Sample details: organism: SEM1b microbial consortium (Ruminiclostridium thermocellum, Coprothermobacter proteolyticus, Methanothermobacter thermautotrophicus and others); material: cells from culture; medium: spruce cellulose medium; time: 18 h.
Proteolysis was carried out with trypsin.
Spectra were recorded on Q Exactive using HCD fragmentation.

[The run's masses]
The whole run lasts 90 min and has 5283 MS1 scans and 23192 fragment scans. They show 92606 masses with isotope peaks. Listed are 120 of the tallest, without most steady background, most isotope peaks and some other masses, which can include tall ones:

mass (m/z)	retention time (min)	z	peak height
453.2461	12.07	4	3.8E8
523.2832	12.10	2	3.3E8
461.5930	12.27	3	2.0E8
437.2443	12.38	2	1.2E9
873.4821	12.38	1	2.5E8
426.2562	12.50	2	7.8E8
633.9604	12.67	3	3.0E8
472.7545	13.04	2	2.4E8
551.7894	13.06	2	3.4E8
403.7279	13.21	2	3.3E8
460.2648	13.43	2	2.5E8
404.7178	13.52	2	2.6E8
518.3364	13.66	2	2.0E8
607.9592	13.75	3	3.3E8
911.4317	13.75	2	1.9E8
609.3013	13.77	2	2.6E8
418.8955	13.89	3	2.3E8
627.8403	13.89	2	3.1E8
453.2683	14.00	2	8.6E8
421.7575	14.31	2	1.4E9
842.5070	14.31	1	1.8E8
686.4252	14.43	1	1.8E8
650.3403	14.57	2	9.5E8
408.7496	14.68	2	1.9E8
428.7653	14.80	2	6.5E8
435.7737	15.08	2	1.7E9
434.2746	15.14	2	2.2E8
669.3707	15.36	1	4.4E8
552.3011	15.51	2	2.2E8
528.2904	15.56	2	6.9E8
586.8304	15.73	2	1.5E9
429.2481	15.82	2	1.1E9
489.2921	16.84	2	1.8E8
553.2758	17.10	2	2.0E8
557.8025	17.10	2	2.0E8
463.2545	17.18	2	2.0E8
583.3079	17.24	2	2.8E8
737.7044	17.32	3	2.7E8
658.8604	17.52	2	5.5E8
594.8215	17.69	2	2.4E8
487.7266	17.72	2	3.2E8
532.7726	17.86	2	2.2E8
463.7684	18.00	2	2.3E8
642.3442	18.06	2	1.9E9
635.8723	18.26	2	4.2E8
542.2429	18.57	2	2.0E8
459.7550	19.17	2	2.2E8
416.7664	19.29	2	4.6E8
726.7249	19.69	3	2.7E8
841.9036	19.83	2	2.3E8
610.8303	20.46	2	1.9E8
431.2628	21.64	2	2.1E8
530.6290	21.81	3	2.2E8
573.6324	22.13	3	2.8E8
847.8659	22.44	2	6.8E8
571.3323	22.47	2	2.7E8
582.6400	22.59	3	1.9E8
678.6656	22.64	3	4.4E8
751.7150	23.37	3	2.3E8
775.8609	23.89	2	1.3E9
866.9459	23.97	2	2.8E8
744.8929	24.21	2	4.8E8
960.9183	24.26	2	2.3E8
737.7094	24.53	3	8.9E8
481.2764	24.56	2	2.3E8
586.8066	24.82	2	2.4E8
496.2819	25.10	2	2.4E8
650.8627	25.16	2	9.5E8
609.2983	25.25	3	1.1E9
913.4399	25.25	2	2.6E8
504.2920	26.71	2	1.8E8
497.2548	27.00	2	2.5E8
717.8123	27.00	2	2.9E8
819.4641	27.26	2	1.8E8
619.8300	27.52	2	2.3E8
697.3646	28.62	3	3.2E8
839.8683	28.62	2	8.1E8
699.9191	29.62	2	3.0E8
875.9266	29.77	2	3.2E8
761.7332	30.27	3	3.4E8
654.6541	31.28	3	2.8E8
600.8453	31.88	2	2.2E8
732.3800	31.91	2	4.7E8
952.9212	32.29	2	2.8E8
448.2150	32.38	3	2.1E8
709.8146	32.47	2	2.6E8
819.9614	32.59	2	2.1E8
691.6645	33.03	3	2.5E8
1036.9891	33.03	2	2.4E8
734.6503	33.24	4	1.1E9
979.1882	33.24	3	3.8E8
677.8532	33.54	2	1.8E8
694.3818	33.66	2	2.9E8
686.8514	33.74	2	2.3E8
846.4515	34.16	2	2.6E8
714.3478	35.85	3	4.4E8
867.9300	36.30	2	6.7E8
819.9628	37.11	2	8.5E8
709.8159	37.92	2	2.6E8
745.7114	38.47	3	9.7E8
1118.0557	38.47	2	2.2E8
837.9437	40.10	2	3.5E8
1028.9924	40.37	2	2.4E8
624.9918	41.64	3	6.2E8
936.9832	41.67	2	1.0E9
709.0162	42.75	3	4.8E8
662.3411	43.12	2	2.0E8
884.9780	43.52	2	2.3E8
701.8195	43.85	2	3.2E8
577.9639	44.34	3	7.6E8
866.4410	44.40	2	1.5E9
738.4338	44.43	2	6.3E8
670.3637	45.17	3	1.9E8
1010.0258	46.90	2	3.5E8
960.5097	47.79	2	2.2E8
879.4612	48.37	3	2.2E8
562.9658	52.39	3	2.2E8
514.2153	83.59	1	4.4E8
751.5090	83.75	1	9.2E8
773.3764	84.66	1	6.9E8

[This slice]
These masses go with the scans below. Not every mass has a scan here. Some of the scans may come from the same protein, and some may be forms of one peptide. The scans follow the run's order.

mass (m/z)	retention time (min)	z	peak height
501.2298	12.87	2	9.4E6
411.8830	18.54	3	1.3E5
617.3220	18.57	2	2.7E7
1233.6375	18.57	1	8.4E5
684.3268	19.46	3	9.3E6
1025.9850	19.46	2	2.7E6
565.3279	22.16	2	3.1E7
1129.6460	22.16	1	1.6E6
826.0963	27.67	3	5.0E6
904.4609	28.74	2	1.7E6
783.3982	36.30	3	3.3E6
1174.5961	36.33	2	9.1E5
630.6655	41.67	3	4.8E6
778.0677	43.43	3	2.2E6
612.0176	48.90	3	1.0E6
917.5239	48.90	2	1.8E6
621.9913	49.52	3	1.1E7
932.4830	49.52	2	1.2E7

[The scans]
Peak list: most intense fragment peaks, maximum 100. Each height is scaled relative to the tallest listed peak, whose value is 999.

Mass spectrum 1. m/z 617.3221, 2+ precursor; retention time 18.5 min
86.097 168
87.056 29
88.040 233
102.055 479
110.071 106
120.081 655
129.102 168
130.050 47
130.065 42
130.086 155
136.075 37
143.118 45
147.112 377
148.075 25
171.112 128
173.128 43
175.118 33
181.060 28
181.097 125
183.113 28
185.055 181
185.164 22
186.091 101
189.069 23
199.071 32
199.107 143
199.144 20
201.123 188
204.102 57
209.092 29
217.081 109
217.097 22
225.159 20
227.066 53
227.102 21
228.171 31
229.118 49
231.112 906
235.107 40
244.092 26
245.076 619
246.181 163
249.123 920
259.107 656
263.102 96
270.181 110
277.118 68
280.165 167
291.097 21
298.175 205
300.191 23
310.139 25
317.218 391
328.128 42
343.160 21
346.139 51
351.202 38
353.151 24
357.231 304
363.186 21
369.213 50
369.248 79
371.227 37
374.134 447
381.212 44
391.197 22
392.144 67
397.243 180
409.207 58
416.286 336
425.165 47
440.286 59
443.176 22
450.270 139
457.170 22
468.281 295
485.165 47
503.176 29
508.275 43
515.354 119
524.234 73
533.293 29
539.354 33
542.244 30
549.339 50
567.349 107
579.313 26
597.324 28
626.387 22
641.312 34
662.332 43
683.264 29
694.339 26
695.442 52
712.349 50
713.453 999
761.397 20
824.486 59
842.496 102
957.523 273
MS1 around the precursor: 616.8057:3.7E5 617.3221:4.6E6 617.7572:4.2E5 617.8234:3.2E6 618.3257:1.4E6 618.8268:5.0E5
ID: EFDEPTVVAVK
Confidence: 99%
Peak annotations: 88.040 is imm. D, 102.055 is a1+, 120.081 is imm. F, 129.102 is y1-H2O+, 130.086 is y1-NH3+, 143.118 is internal VA-CO, 147.112 is y1+, 171.112 is internal VA, 173.128 is internal TV-CO, 181.097 is internal PT-H2O, 183.113 is internal TV-H2O, 199.107 is internal PT, 199.144 is internal VV, 201.123 is internal TV, 209.092 is internal EP-H2O, 217.081 is internal DE-CO, 227.066 is internal DE-H2O, 227.102 is internal EP, 228.171 is y2-H2O+, 235.107 is internal FD-CO, 245.076 is internal DE, 246.181 is y2+, 249.123 is a2+, 259.107 is b2-H2O+, 263.102 is internal FD, 270.181 is internal VVA, 277.118 is b2+, 280.165 is internal PTV-H2O, 298.175 is internal PTV, 300.191 is y3-NH3+, 317.218 is y3+, 357.231 is y7++, 369.248 is internal VVAV, 371.227 is internal TVVA, 374.134 is b3-H2O+, 392.144 is b3+, 397.243 is internal PTVV, 416.286 is y4+, 443.176 is internal DEPT, 468.281 is internal PTVVA, 503.176 is b4-H2O+, 515.354 is y5+, 567.349 is internal PTVVAV, 695.442 is y7-H2O+, 713.453 is y7+, 824.486 is y8-H2O+, 842.496 is y8+, 957.523 is y9+

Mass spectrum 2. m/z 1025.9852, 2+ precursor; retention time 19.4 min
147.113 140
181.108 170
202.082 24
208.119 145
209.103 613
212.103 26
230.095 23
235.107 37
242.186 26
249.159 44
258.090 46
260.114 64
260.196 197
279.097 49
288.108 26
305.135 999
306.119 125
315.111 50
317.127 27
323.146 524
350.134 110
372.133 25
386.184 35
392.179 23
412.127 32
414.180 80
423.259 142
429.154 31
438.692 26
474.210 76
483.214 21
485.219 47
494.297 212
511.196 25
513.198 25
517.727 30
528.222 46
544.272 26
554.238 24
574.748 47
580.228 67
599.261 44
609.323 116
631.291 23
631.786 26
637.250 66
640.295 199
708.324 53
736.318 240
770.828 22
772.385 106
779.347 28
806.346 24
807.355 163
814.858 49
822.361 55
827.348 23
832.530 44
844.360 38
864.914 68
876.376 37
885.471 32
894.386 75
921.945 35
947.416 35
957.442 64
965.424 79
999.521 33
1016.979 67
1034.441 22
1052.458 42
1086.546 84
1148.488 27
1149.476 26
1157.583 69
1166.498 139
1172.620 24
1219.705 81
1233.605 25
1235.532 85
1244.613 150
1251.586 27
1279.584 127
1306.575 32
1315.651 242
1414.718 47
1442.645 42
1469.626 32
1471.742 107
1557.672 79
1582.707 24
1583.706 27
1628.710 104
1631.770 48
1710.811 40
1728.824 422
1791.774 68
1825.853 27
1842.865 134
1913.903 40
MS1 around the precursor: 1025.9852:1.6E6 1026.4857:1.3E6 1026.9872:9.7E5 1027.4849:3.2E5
ID: HANPC(+57.02)GVASASNIYDAYIK
Confidence: 99%
Peak annotations: 147.113 is y1+, 181.108 is a2+, 202.082 is internal SN, 209.103 is b2+, 212.103 is internal NP, 230.095 is internal PC(+57.02)-CO, 235.107 is internal AY, 242.186 is y2-H2O+, 258.090 is internal PC(+57.02), 260.196 is y2+, 279.097 is internal YD, 305.135 is b3-H2O+, 306.119 is b3-NH3+, 315.111 is internal PC(+57.02)G, 317.127 is internal C(+57.02)GV, 323.146 is b3+, 350.134 is internal YDA, 372.133 is internal NPC(+57.02), 392.179 is internal IYD, 414.180 is internal PC(+57.02)GV, 423.259 is y3+, 429.154 is internal NPC(+57.02)G, 438.692 is b9-H2O++, 474.210 is b10-H2O++, 483.214 is b10++, 485.219 is internal PC(+57.02)GVA, 494.297 is y4+, 513.198 is internal YDAY, 517.727 is b11-H2O++, 574.748 is b12-H2O++, 580.228 is b5+, 609.323 is y5+, 631.291 is b13-H2O++, 631.786 is b13-NH3++, 637.250 is b6+, 640.295 is b13++, 708.324 is a7+, 736.318 is b7+, 770.828 is b15-NH3++, 772.385 is y6+, 779.347 is b15++, 806.346 is b16-NH3++, 807.355 is b8+, 814.858 is b16++, 864.914 is y16++, 876.376 is b9-H2O+, 885.471 is y7+, 894.386 is b9+, 921.945 is y17++, 947.416 is b10-H2O+, 965.424 is b10+, 999.521 is y8+, 1016.979 is prec-H2O++, 1034.441 is b11-H2O+, 1052.458 is b11+, 1086.546 is y9+, 1148.488 is b12-H2O+, 1149.476 is b12-NH3+, 1157.583 is y10+, 1166.498 is b12+, 1244.613 is y11+, 1251.586 is a13+, 1279.584 is b13+, 1315.651 is y12+, 1414.718 is y13+, 1442.645 is b14+, 1471.742 is y14+, 1557.672 is b15+, 1628.710 is b16+, 1631.770 is y15+, 1710.811 is y16-H2O+, 1728.824 is y16+, 1791.774 is b17+, 1825.853 is y17-NH3+, 1842.865 is y17+, 1913.903 is y18+

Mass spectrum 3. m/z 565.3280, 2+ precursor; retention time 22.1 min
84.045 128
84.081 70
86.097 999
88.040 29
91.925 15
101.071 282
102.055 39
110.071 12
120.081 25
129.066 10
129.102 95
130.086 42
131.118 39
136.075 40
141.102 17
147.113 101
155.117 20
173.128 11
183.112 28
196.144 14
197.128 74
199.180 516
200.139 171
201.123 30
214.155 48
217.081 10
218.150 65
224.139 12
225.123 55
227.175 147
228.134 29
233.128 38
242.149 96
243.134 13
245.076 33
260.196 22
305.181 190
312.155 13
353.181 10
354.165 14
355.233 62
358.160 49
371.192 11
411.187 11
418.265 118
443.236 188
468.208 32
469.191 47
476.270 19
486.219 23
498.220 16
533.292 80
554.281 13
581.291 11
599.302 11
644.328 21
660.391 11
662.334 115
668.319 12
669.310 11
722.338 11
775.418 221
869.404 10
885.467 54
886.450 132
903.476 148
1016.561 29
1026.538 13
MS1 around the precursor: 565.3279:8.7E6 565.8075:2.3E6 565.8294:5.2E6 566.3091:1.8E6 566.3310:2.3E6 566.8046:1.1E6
ID: LLQLEDISAK
Confidence: 99%
Peak annotations: 84.045 is imm. E-H2O, 84.081 is imm. K-NH3, 86.097 is imm. L/I, 88.040 is imm. D, 101.071 is imm. Q, 102.055 is imm. E, 129.102 is y1-H2O+, 130.086 is y1-NH3+, 147.113 is y1+, 199.180 is a2+, 200.139 is y2-H2O+, 201.123 is y2-NH3+, 214.155 is internal LQ-CO, 217.081 is internal ED-CO, 218.150 is y2+, 225.123 is internal LE-H2O, 227.175 is b2+, 242.149 is internal LQ, 243.134 is internal LE, 245.076 is internal ED, 305.181 is y3+, 353.181 is internal QLE-H2O, 355.233 is b3+, 358.160 is internal LED, 371.192 is internal QLE, 418.265 is y4+, 443.236 is y8-H2O++, 486.219 is internal QLED, 533.292 is y5+, 644.328 is y6-H2O+, 662.334 is y6+, 775.418 is y7+, 885.467 is y8-H2O+, 886.450 is y8-NH3+, 903.476 is y8+, 1016.561 is y9+

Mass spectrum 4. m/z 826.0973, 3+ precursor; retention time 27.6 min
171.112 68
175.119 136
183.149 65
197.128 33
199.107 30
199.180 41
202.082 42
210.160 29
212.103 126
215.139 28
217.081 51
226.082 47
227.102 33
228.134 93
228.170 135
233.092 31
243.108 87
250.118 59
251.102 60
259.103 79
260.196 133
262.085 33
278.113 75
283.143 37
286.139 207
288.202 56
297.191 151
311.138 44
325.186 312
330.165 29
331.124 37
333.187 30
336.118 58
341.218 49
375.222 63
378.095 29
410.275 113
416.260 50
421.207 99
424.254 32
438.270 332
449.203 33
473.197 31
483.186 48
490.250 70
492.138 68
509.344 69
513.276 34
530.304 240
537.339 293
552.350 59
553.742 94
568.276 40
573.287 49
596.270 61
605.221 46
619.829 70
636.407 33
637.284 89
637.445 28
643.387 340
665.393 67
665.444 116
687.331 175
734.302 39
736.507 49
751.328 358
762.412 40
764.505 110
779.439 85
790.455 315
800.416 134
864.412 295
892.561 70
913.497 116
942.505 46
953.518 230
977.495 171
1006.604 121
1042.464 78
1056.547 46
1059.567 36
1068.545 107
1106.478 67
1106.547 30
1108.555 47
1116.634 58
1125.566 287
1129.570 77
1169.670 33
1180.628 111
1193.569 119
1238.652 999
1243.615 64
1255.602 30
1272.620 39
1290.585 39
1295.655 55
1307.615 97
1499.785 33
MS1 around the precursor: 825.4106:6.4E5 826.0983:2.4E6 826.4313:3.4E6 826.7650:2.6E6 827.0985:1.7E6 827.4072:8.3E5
ID: KVPGGLLVQNYNSELLNM(+15.99)DDLK
Confidence: 99%
Peak annotations: 210.160 is b2-H2O+, 212.103 is internal PGG, 228.134 is internal GGL, 228.170 is b2+, 260.196 is y2+, 325.186 is internal PGGL, 330.165 is internal SEL, 331.124 is internal NSE, 341.218 is internal LVQ, 375.222 is y3+, 378.095 is internal M(+15.99)DD, 438.270 is b9-NH3++, 490.250 is y4+, 492.138 is internal NM(+15.99)DD, 537.339 is internal PGGLLV, 552.350 is b6+, 573.287 is y5-CH4SO+, 637.284 is y5+, 687.331 is y6-CH4SO+, 734.302 is y6-NH3+, 736.507 is a8+, 751.328 is y6+, 764.505 is b8+, 800.416 is y7-CH4SO+, 864.412 is y7+, 892.561 is b9+, 913.497 is y8-CH4SO+, 977.495 is y8+, 1006.604 is b10+, 1106.547 is y9+, 1129.570 is y10-CH4SO+, 1169.670 is b11+, 1193.569 is y10+, 1243.615 is y11-CH4SO+, 1290.585 is y11-NH3+, 1307.615 is y11+, 1499.785 is b14+

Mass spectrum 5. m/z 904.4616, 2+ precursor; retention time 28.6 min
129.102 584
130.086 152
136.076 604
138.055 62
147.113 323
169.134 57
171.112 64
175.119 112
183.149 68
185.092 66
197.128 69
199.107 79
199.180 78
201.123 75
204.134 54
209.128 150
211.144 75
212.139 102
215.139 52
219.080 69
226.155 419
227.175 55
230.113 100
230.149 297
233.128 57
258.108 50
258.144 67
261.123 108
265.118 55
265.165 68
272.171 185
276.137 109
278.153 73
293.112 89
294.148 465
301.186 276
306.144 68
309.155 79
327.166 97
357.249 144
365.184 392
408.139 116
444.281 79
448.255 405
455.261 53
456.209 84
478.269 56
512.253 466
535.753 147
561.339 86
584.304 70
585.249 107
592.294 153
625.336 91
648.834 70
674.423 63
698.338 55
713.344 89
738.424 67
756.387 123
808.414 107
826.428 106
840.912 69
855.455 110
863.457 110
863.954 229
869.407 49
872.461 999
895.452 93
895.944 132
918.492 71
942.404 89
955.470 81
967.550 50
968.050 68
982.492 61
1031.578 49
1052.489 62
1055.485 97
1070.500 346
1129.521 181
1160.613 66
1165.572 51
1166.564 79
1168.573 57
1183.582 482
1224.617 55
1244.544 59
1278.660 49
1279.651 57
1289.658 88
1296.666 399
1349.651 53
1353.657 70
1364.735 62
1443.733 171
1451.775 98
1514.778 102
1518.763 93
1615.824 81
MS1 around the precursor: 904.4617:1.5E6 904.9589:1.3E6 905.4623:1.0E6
ID: KPTQEELEDLIFAM(+15.99)K
Confidence: 99%
Peak annotations: 129.102 is y1-H2O+, 130.086 is y1-NH3+, 147.113 is y1+, 171.112 is internal PT-CO, 199.107 is internal PT, 199.180 is internal LI-CO, 209.128 is b2-NH3+, 219.080 is internal AM(+15.99), 226.155 is b2+, 227.175 is internal LI, 230.113 is internal TQ, 230.149 is y2-CH4SO+, 258.108 is internal QE, 276.137 is y2-H2O+, 294.148 is y2+, 301.186 is y3-CH4SO+, 309.155 is internal PTQ-H2O, 327.166 is internal PTQ, 365.184 is y3+, 448.255 is y4-CH4SO+, 455.261 is b4+, 456.209 is internal PTQE, 512.253 is y4+, 535.753 is b9++, 561.339 is y5-CH4SO+, 584.304 is b5+, 585.249 is internal PTQEE, 592.294 is b10++, 625.336 is y5+, 648.834 is b11++, 674.423 is y6-CH4SO+, 698.338 is internal PTQEEL, 713.344 is b6+, 738.424 is y6+, 808.414 is b7-H2O+, 826.428 is b7+, 872.461 is prec-CH4SO++, 895.452 is prec-H2O++, 895.944 is prec-NH3++, 918.492 is y8-CH4SO+, 955.470 is b8+, 982.492 is y8+, 1031.578 is y9-CH4SO+, 1052.489 is b9-H2O+, 1070.500 is b9+, 1160.613 is y10-CH4SO+, 1165.572 is b10-H2O+, 1166.564 is b10-NH3+, 1183.582 is b10+, 1224.617 is y10+, 1278.660 is b11-H2O+, 1289.658 is y11-CH4SO+, 1296.666 is b11+, 1353.657 is y11+, 1443.733 is b12+, 1514.778 is b13+, 1518.763 is y13-CH4SO+, 1615.824 is y14-CH4SO+

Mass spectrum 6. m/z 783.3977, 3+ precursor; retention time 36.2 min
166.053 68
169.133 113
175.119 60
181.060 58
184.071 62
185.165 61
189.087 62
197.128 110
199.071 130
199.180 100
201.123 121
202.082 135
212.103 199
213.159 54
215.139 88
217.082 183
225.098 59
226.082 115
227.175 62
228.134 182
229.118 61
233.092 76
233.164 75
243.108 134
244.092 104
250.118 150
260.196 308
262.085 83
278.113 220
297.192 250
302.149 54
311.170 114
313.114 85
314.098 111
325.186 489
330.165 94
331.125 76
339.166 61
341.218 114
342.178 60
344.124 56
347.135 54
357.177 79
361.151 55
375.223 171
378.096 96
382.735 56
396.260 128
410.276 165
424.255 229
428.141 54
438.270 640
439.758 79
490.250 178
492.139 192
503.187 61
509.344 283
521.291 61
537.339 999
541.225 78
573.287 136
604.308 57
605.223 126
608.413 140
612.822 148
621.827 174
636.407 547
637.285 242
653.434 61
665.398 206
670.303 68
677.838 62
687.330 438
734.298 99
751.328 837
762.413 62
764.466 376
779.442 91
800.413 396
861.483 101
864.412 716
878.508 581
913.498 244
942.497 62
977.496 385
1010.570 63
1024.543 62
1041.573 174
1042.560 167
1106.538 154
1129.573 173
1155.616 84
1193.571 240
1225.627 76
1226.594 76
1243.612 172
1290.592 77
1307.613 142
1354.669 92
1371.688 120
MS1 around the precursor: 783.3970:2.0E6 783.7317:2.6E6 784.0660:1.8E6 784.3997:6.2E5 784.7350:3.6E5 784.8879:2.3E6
Compared with scan 4, this peptide measures about 128.10 Da lighter. Shared peaks include scan 4's y4+, y5+, y6+, y7+, y8+, y9+, y10+ and y11+. Shifted by that mass: scan 4's b6+ to 424.255 (b5+ here), b8+ to 636.407 (b7+ here), b9+ to 764.466 (b8+ here), b10+ to 878.508 (b9+ here), b11+ to 1041.573 (b10+ here).
ID: VPGGLLVQNYNSELLNM(+15.99)DDLK
Confidence: 95%
Peak annotations: 169.133 is a2+, 184.071 is internal NS-H2O, 185.165 is internal LV-CO, 189.087 is internal SE-CO, 197.128 is b2+, 199.071 is internal SE-H2O, 199.180 is internal LL-CO, 201.123 is internal DL-CO, 202.082 is internal NS, 212.103 is internal PGG, 213.159 is internal LV, 217.082 is internal SE, 227.175 is internal LL, 228.134 is internal VQ, 229.118 is internal DL, 243.108 is internal QN, 250.118 is internal NY-CO, 260.196 is y2+, 262.085 is internal NM(+15.99), 278.113 is internal NY, 311.170 is b4+, 313.114 is internal NSE-H2O, 325.186 is internal PGGL, 330.165 is internal SEL, 331.125 is internal NSE, 341.218 is internal LVQ, 342.178 is internal VQN, 375.223 is y3+, 378.096 is internal M(+15.99)DD, 396.260 is a5+, 424.255 is b5+, 438.270 is internal PGGLL, 490.250 is y4+, 492.139 is internal NM(+15.99)DD, 509.344 is a6+, 537.339 is b6+, 573.287 is y5-CH4SO+, 608.413 is a7+, 636.407 is b7+, 637.285 is y5+, 687.330 is y6-CH4SO+, 734.298 is y6-NH3+, 751.328 is y6+, 764.466 is b8+, 800.413 is y7-CH4SO+, 861.483 is b9-NH3+, 864.412 is y7+, 878.508 is b9+, 913.498 is y8-CH4SO+, 977.496 is y8+, 1024.543 is b10-NH3+, 1041.573 is b10+, 1106.538 is y9+, 1129.573 is y10-CH4SO+, 1155.616 is b11+, 1193.571 is y10+, 1225.627 is b12-NH3+, 1243.612 is y11-CH4SO+, 1290.592 is y11-NH3+, 1307.613 is y11+, 1354.669 is b13-NH3+, 1371.688 is b13+

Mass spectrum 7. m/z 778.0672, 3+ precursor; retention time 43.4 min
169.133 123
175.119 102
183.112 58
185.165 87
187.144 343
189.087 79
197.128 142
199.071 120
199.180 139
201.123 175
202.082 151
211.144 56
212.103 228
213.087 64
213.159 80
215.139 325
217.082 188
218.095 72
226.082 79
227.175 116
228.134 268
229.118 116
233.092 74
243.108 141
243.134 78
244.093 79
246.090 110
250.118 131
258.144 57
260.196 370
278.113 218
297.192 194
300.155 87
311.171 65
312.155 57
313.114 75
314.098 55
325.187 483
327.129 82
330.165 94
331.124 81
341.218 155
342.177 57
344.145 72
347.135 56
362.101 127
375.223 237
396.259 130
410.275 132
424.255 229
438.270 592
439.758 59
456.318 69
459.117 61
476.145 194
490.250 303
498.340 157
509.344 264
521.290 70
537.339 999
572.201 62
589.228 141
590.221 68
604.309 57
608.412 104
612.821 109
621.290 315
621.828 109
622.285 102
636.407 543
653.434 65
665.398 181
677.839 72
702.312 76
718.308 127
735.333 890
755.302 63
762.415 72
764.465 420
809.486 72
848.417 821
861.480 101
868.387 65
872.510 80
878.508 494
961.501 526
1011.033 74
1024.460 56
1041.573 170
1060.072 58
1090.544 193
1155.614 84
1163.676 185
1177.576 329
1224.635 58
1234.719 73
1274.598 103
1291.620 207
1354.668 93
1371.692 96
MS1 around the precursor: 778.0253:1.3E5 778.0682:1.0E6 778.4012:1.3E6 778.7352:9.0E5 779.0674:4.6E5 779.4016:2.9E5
Compared with scan 6, the neutral mass is about 15.99 Da lighter. The peaks in common include scan 6's b8+, b9+, b10+, b11+, b13+, y2+, y3+ and y4+. Moved by the same mass: that scan's y5+ to 621.290, y6+ to 735.333, y7+ to 848.417, y8+ to 961.501, y9+ to 1090.544.
ID: VPGGLLVQNYNSELLNMDDLK
Confidence: 95%
Peak annotations: 169.133 is a2+, 185.165 is internal LV-CO, 189.087 is internal SE-CO, 197.128 is b2+, 199.071 is internal SE-H2O, 199.180 is internal LL-CO, 201.123 is internal DL-CO, 202.082 is internal NS, 212.103 is internal PGG, 213.159 is internal LV, 215.139 is internal EL-CO, 217.082 is internal SE, 218.095 is internal NM-CO, 227.175 is internal LL, 228.134 is internal VQ, 229.118 is internal DL, 243.108 is internal QN, 243.134 is internal EL, 246.090 is internal NM, 250.118 is internal NY-CO, 260.196 is y2+, 278.113 is internal NY, 311.171 is b4+, 312.155 is internal SEL-H2O, 313.114 is internal NSE-H2O, 325.187 is internal PGGL, 330.165 is internal SEL, 331.124 is internal NSE, 341.218 is internal LVQ, 342.177 is internal VQN, 344.145 is internal DDL, 362.101 is internal MDD, 375.223 is y3+, 396.259 is a5+, 424.255 is b5+, 438.270 is internal PGGLL, 476.145 is internal NMDD, 490.250 is y4+, 509.344 is a6+, 537.339 is b6+, 608.412 is a7+, 621.290 is y5+, 636.407 is b7+, 718.308 is y6-NH3+, 735.333 is y6+, 764.465 is b8+, 848.417 is y7+, 861.480 is b9-NH3+, 878.508 is b9+, 961.501 is y8+, 1041.573 is b10+, 1090.544 is y9+, 1155.614 is b11+, 1177.576 is y10+, 1224.635 is b12-H2O+, 1274.598 is y11-NH3+, 1291.620 is y11+, 1354.668 is b13-NH3+, 1371.692 is b13+

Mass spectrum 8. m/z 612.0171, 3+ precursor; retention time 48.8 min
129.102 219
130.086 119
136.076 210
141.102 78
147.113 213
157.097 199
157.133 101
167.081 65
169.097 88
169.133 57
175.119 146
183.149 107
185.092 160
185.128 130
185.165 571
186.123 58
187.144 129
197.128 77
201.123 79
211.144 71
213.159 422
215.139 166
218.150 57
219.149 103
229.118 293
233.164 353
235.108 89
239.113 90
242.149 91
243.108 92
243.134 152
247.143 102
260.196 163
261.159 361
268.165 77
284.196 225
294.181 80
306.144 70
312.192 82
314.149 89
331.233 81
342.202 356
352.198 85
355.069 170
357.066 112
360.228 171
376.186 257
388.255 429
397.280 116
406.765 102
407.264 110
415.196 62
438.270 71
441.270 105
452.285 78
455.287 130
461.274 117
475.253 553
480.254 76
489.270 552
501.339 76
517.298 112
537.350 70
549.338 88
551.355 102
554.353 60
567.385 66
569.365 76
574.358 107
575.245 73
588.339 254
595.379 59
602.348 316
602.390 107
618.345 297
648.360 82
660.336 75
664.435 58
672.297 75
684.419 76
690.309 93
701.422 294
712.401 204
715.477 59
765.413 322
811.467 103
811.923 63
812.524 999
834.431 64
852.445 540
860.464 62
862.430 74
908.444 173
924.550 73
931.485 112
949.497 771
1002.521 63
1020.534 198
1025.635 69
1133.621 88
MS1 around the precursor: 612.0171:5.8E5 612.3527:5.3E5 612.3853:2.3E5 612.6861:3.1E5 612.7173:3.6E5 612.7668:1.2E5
ID: IFVEIVIAPSFTEGALK
Confidence: 99%
Peak annotations: 129.102 is y1-H2O+, 130.086 is y1-NH3+, 147.113 is y1+, 233.164 is a2+, 242.149 is internal GAL, 260.196 is y2+, 261.159 is b2+, 284.196 is internal VIA, 331.233 is y3+, 342.202 is internal VEI, 360.228 is b3+, 376.186 is internal FVE, 388.255 is y4+, 397.280 is internal IVIA, 441.270 is internal VEIV, 455.287 is internal EIVI, 461.274 is a4+, 475.253 is y9++, 489.270 is b4+, 517.298 is y5+, 574.358 is a5+, 602.348 is b5+, 618.345 is y6+, 701.422 is b6+, 765.413 is y7+, 834.431 is y8-H2O+, 852.445 is y8+, 931.485 is y9-H2O+, 949.497 is y9+, 1002.521 is y10-H2O+, 1020.534 is y10+, 1133.621 is y11+

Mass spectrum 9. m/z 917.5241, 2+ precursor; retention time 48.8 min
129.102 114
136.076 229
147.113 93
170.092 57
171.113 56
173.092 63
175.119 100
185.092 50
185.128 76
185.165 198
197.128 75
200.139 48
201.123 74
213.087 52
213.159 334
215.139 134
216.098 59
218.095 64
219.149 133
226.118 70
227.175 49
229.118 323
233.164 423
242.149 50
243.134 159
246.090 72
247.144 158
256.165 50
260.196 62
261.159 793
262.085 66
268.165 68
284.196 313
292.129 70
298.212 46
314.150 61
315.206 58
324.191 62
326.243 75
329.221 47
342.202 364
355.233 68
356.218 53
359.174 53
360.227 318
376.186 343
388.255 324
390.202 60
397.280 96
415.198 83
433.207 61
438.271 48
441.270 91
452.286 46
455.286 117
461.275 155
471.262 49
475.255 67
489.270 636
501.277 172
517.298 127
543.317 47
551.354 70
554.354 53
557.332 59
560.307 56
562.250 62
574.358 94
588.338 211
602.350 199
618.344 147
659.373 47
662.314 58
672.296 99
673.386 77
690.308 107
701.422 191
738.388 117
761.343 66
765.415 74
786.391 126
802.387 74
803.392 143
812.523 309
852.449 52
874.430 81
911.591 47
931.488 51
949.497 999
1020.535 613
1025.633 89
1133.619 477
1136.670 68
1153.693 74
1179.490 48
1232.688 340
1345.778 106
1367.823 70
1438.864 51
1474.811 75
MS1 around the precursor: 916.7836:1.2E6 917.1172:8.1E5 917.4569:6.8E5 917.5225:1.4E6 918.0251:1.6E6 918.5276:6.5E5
The same neutral mass as scan 8, at another charge and at about the same time. Recurring here: that scan's y5+, y6+, y7+, y8+, y9+, y9++, y10+ and y11+.
ID: IFVEIVIAPSFTEGALK
Confidence: 99%
Peak annotations: 129.102 is y1-H2O+, 147.113 is y1+, 185.092 is internal PS, 185.128 is internal IA, 185.165 is internal IV-CO, 201.123 is internal VE-CO, 213.159 is internal IV, 215.139 is internal EI-CO, 219.149 is internal FV-CO, 229.118 is internal VE, 233.164 is a2+, 242.149 is internal GAL, 243.134 is internal EI, 247.144 is internal FV, 260.196 is y2+, 261.159 is b2+, 284.196 is internal VIA, 324.191 is internal VEI-H2O, 326.243 is internal IVI, 342.202 is internal VEI, 360.227 is b3+, 376.186 is internal FVE, 388.255 is y4+, 397.280 is internal IVIA, 433.207 is internal PSFT, 441.270 is internal VEIV, 455.286 is internal EIVI, 461.275 is a4+, 471.262 is b4-H2O+, 475.255 is y9++, 489.270 is b4+, 517.298 is y5+, 562.250 is internal PSFTE, 574.358 is a5+, 602.350 is b5+, 618.344 is y6+, 673.386 is y13++, 701.422 is b6+, 765.415 is y7+, 852.449 is y8+, 931.488 is y9-H2O+, 949.497 is y9+, 1020.535 is y10+, 1133.619 is y11+, 1232.688 is y12+, 1345.778 is y13+, 1474.811 is y14+

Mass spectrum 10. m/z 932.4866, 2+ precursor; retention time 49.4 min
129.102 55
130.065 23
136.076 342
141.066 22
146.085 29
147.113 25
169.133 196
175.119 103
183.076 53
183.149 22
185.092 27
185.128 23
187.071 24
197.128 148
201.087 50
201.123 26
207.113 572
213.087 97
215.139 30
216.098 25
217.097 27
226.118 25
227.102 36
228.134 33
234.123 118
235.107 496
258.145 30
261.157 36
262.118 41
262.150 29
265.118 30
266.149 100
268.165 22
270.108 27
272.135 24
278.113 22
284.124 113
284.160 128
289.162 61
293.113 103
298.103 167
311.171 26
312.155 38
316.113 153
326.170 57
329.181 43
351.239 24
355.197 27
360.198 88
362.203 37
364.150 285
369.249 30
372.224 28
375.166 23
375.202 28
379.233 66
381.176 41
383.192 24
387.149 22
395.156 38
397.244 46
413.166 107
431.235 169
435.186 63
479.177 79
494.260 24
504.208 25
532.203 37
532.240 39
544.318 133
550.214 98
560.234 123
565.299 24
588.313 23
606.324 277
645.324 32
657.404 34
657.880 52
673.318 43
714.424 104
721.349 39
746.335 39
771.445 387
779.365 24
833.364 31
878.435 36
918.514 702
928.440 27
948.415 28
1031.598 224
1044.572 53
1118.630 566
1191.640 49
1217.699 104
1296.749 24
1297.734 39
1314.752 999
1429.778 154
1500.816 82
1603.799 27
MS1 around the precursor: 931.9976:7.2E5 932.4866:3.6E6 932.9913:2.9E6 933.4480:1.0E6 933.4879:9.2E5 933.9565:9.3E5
ID: AYEADPVSIFGGIIAANR
Confidence: 99%
Peak annotations: 136.076 is imm. Y, 169.133 is internal PV-CO, 175.119 is y1+, 183.076 is internal EA-H2O, 185.092 is internal DP-CO, 185.128 is internal IA, 187.071 is internal AD, 197.128 is internal PV, 201.087 is internal EA, 201.123 is internal SI, 207.113 is a2+, 213.087 is internal DP, 217.097 is b2-H2O+, 228.134 is internal GGI, 235.107 is b2+, 261.157 is internal IF, 262.118 is internal FGG, 265.118 is internal YE-CO, 266.149 is internal PVS-H2O, 272.135 is y2-NH3+, 284.124 is internal ADP, 284.160 is internal PVS, 289.162 is y2+, 293.113 is internal YE, 298.103 is internal EAD-H2O, 312.155 is internal DPV, 316.113 is internal EAD, 360.198 is y3+, 364.150 is b3+, 369.249 is internal IIAA, 375.202 is internal IFGG, 383.192 is internal ADPV, 397.244 is internal PVSI, 413.166 is internal EADP, 431.235 is y4+, 435.186 is b4+, 479.177 is internal YEAD, 532.203 is b5-H2O+, 544.318 is y5+, 550.214 is b5+, 657.404 is y6+, 657.880 is y13++, 714.424 is y7+, 746.335 is b7+, 771.445 is y8+, 833.364 is b8+, 918.514 is y9+, 928.440 is b9-H2O+, 1031.598 is y10+, 1118.630 is y11+, 1217.699 is y12+, 1296.749 is y13-H2O+, 1297.734 is y13-NH3+, 1314.752 is y13+, 1429.778 is y14+, 1500.816 is y15+

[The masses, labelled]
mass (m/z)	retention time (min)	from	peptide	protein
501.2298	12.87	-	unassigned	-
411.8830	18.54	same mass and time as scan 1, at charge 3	EFDEPTVVAVK	purH
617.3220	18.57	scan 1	EFDEPTVVAVK	purH
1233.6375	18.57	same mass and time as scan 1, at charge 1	EFDEPTVVAVK	purH
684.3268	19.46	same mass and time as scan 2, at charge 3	HANPC(+57.02)GVASASNIYDAYIK	purH
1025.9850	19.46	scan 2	HANPC(+57.02)GVASASNIYDAYIK	purH
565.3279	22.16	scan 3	LLQLEDISAK	purH
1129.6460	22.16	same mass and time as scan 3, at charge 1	LLQLEDISAK	purH
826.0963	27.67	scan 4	KVPGGLLVQNYNSELLNM(+15.99)DDLK	purH
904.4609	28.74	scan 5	KPTQEELEDLIFAM(+15.99)K	purH
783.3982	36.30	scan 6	VPGGLLVQNYNSELLNM(+15.99)DDLK	purH
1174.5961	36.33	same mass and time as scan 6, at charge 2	VPGGLLVQNYNSELLNM(+15.99)DDLK	purH
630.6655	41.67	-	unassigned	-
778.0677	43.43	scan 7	VPGGLLVQNYNSELLNMDDLK	purH
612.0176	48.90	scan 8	IFVEIVIAPSFTEGALK	purH
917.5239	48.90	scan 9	IFVEIVIAPSFTEGALK	purH
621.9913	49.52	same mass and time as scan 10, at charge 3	AYEADPVSIFGGIIAANR	purH
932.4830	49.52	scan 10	AYEADPVSIFGGIIAANR	purH

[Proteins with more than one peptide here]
- Scans 1, 2, 3, 4, 5, 6, 7, 8, 9 and 10: 8 peptides of Bifunctional purine biosynthesis protein PurH (purH, A3DEU9, Acetivibrio thermocellus). These scans cover residues 264-311, 324-340, 350-359, 369-390 and 396-410 of its 514 residues.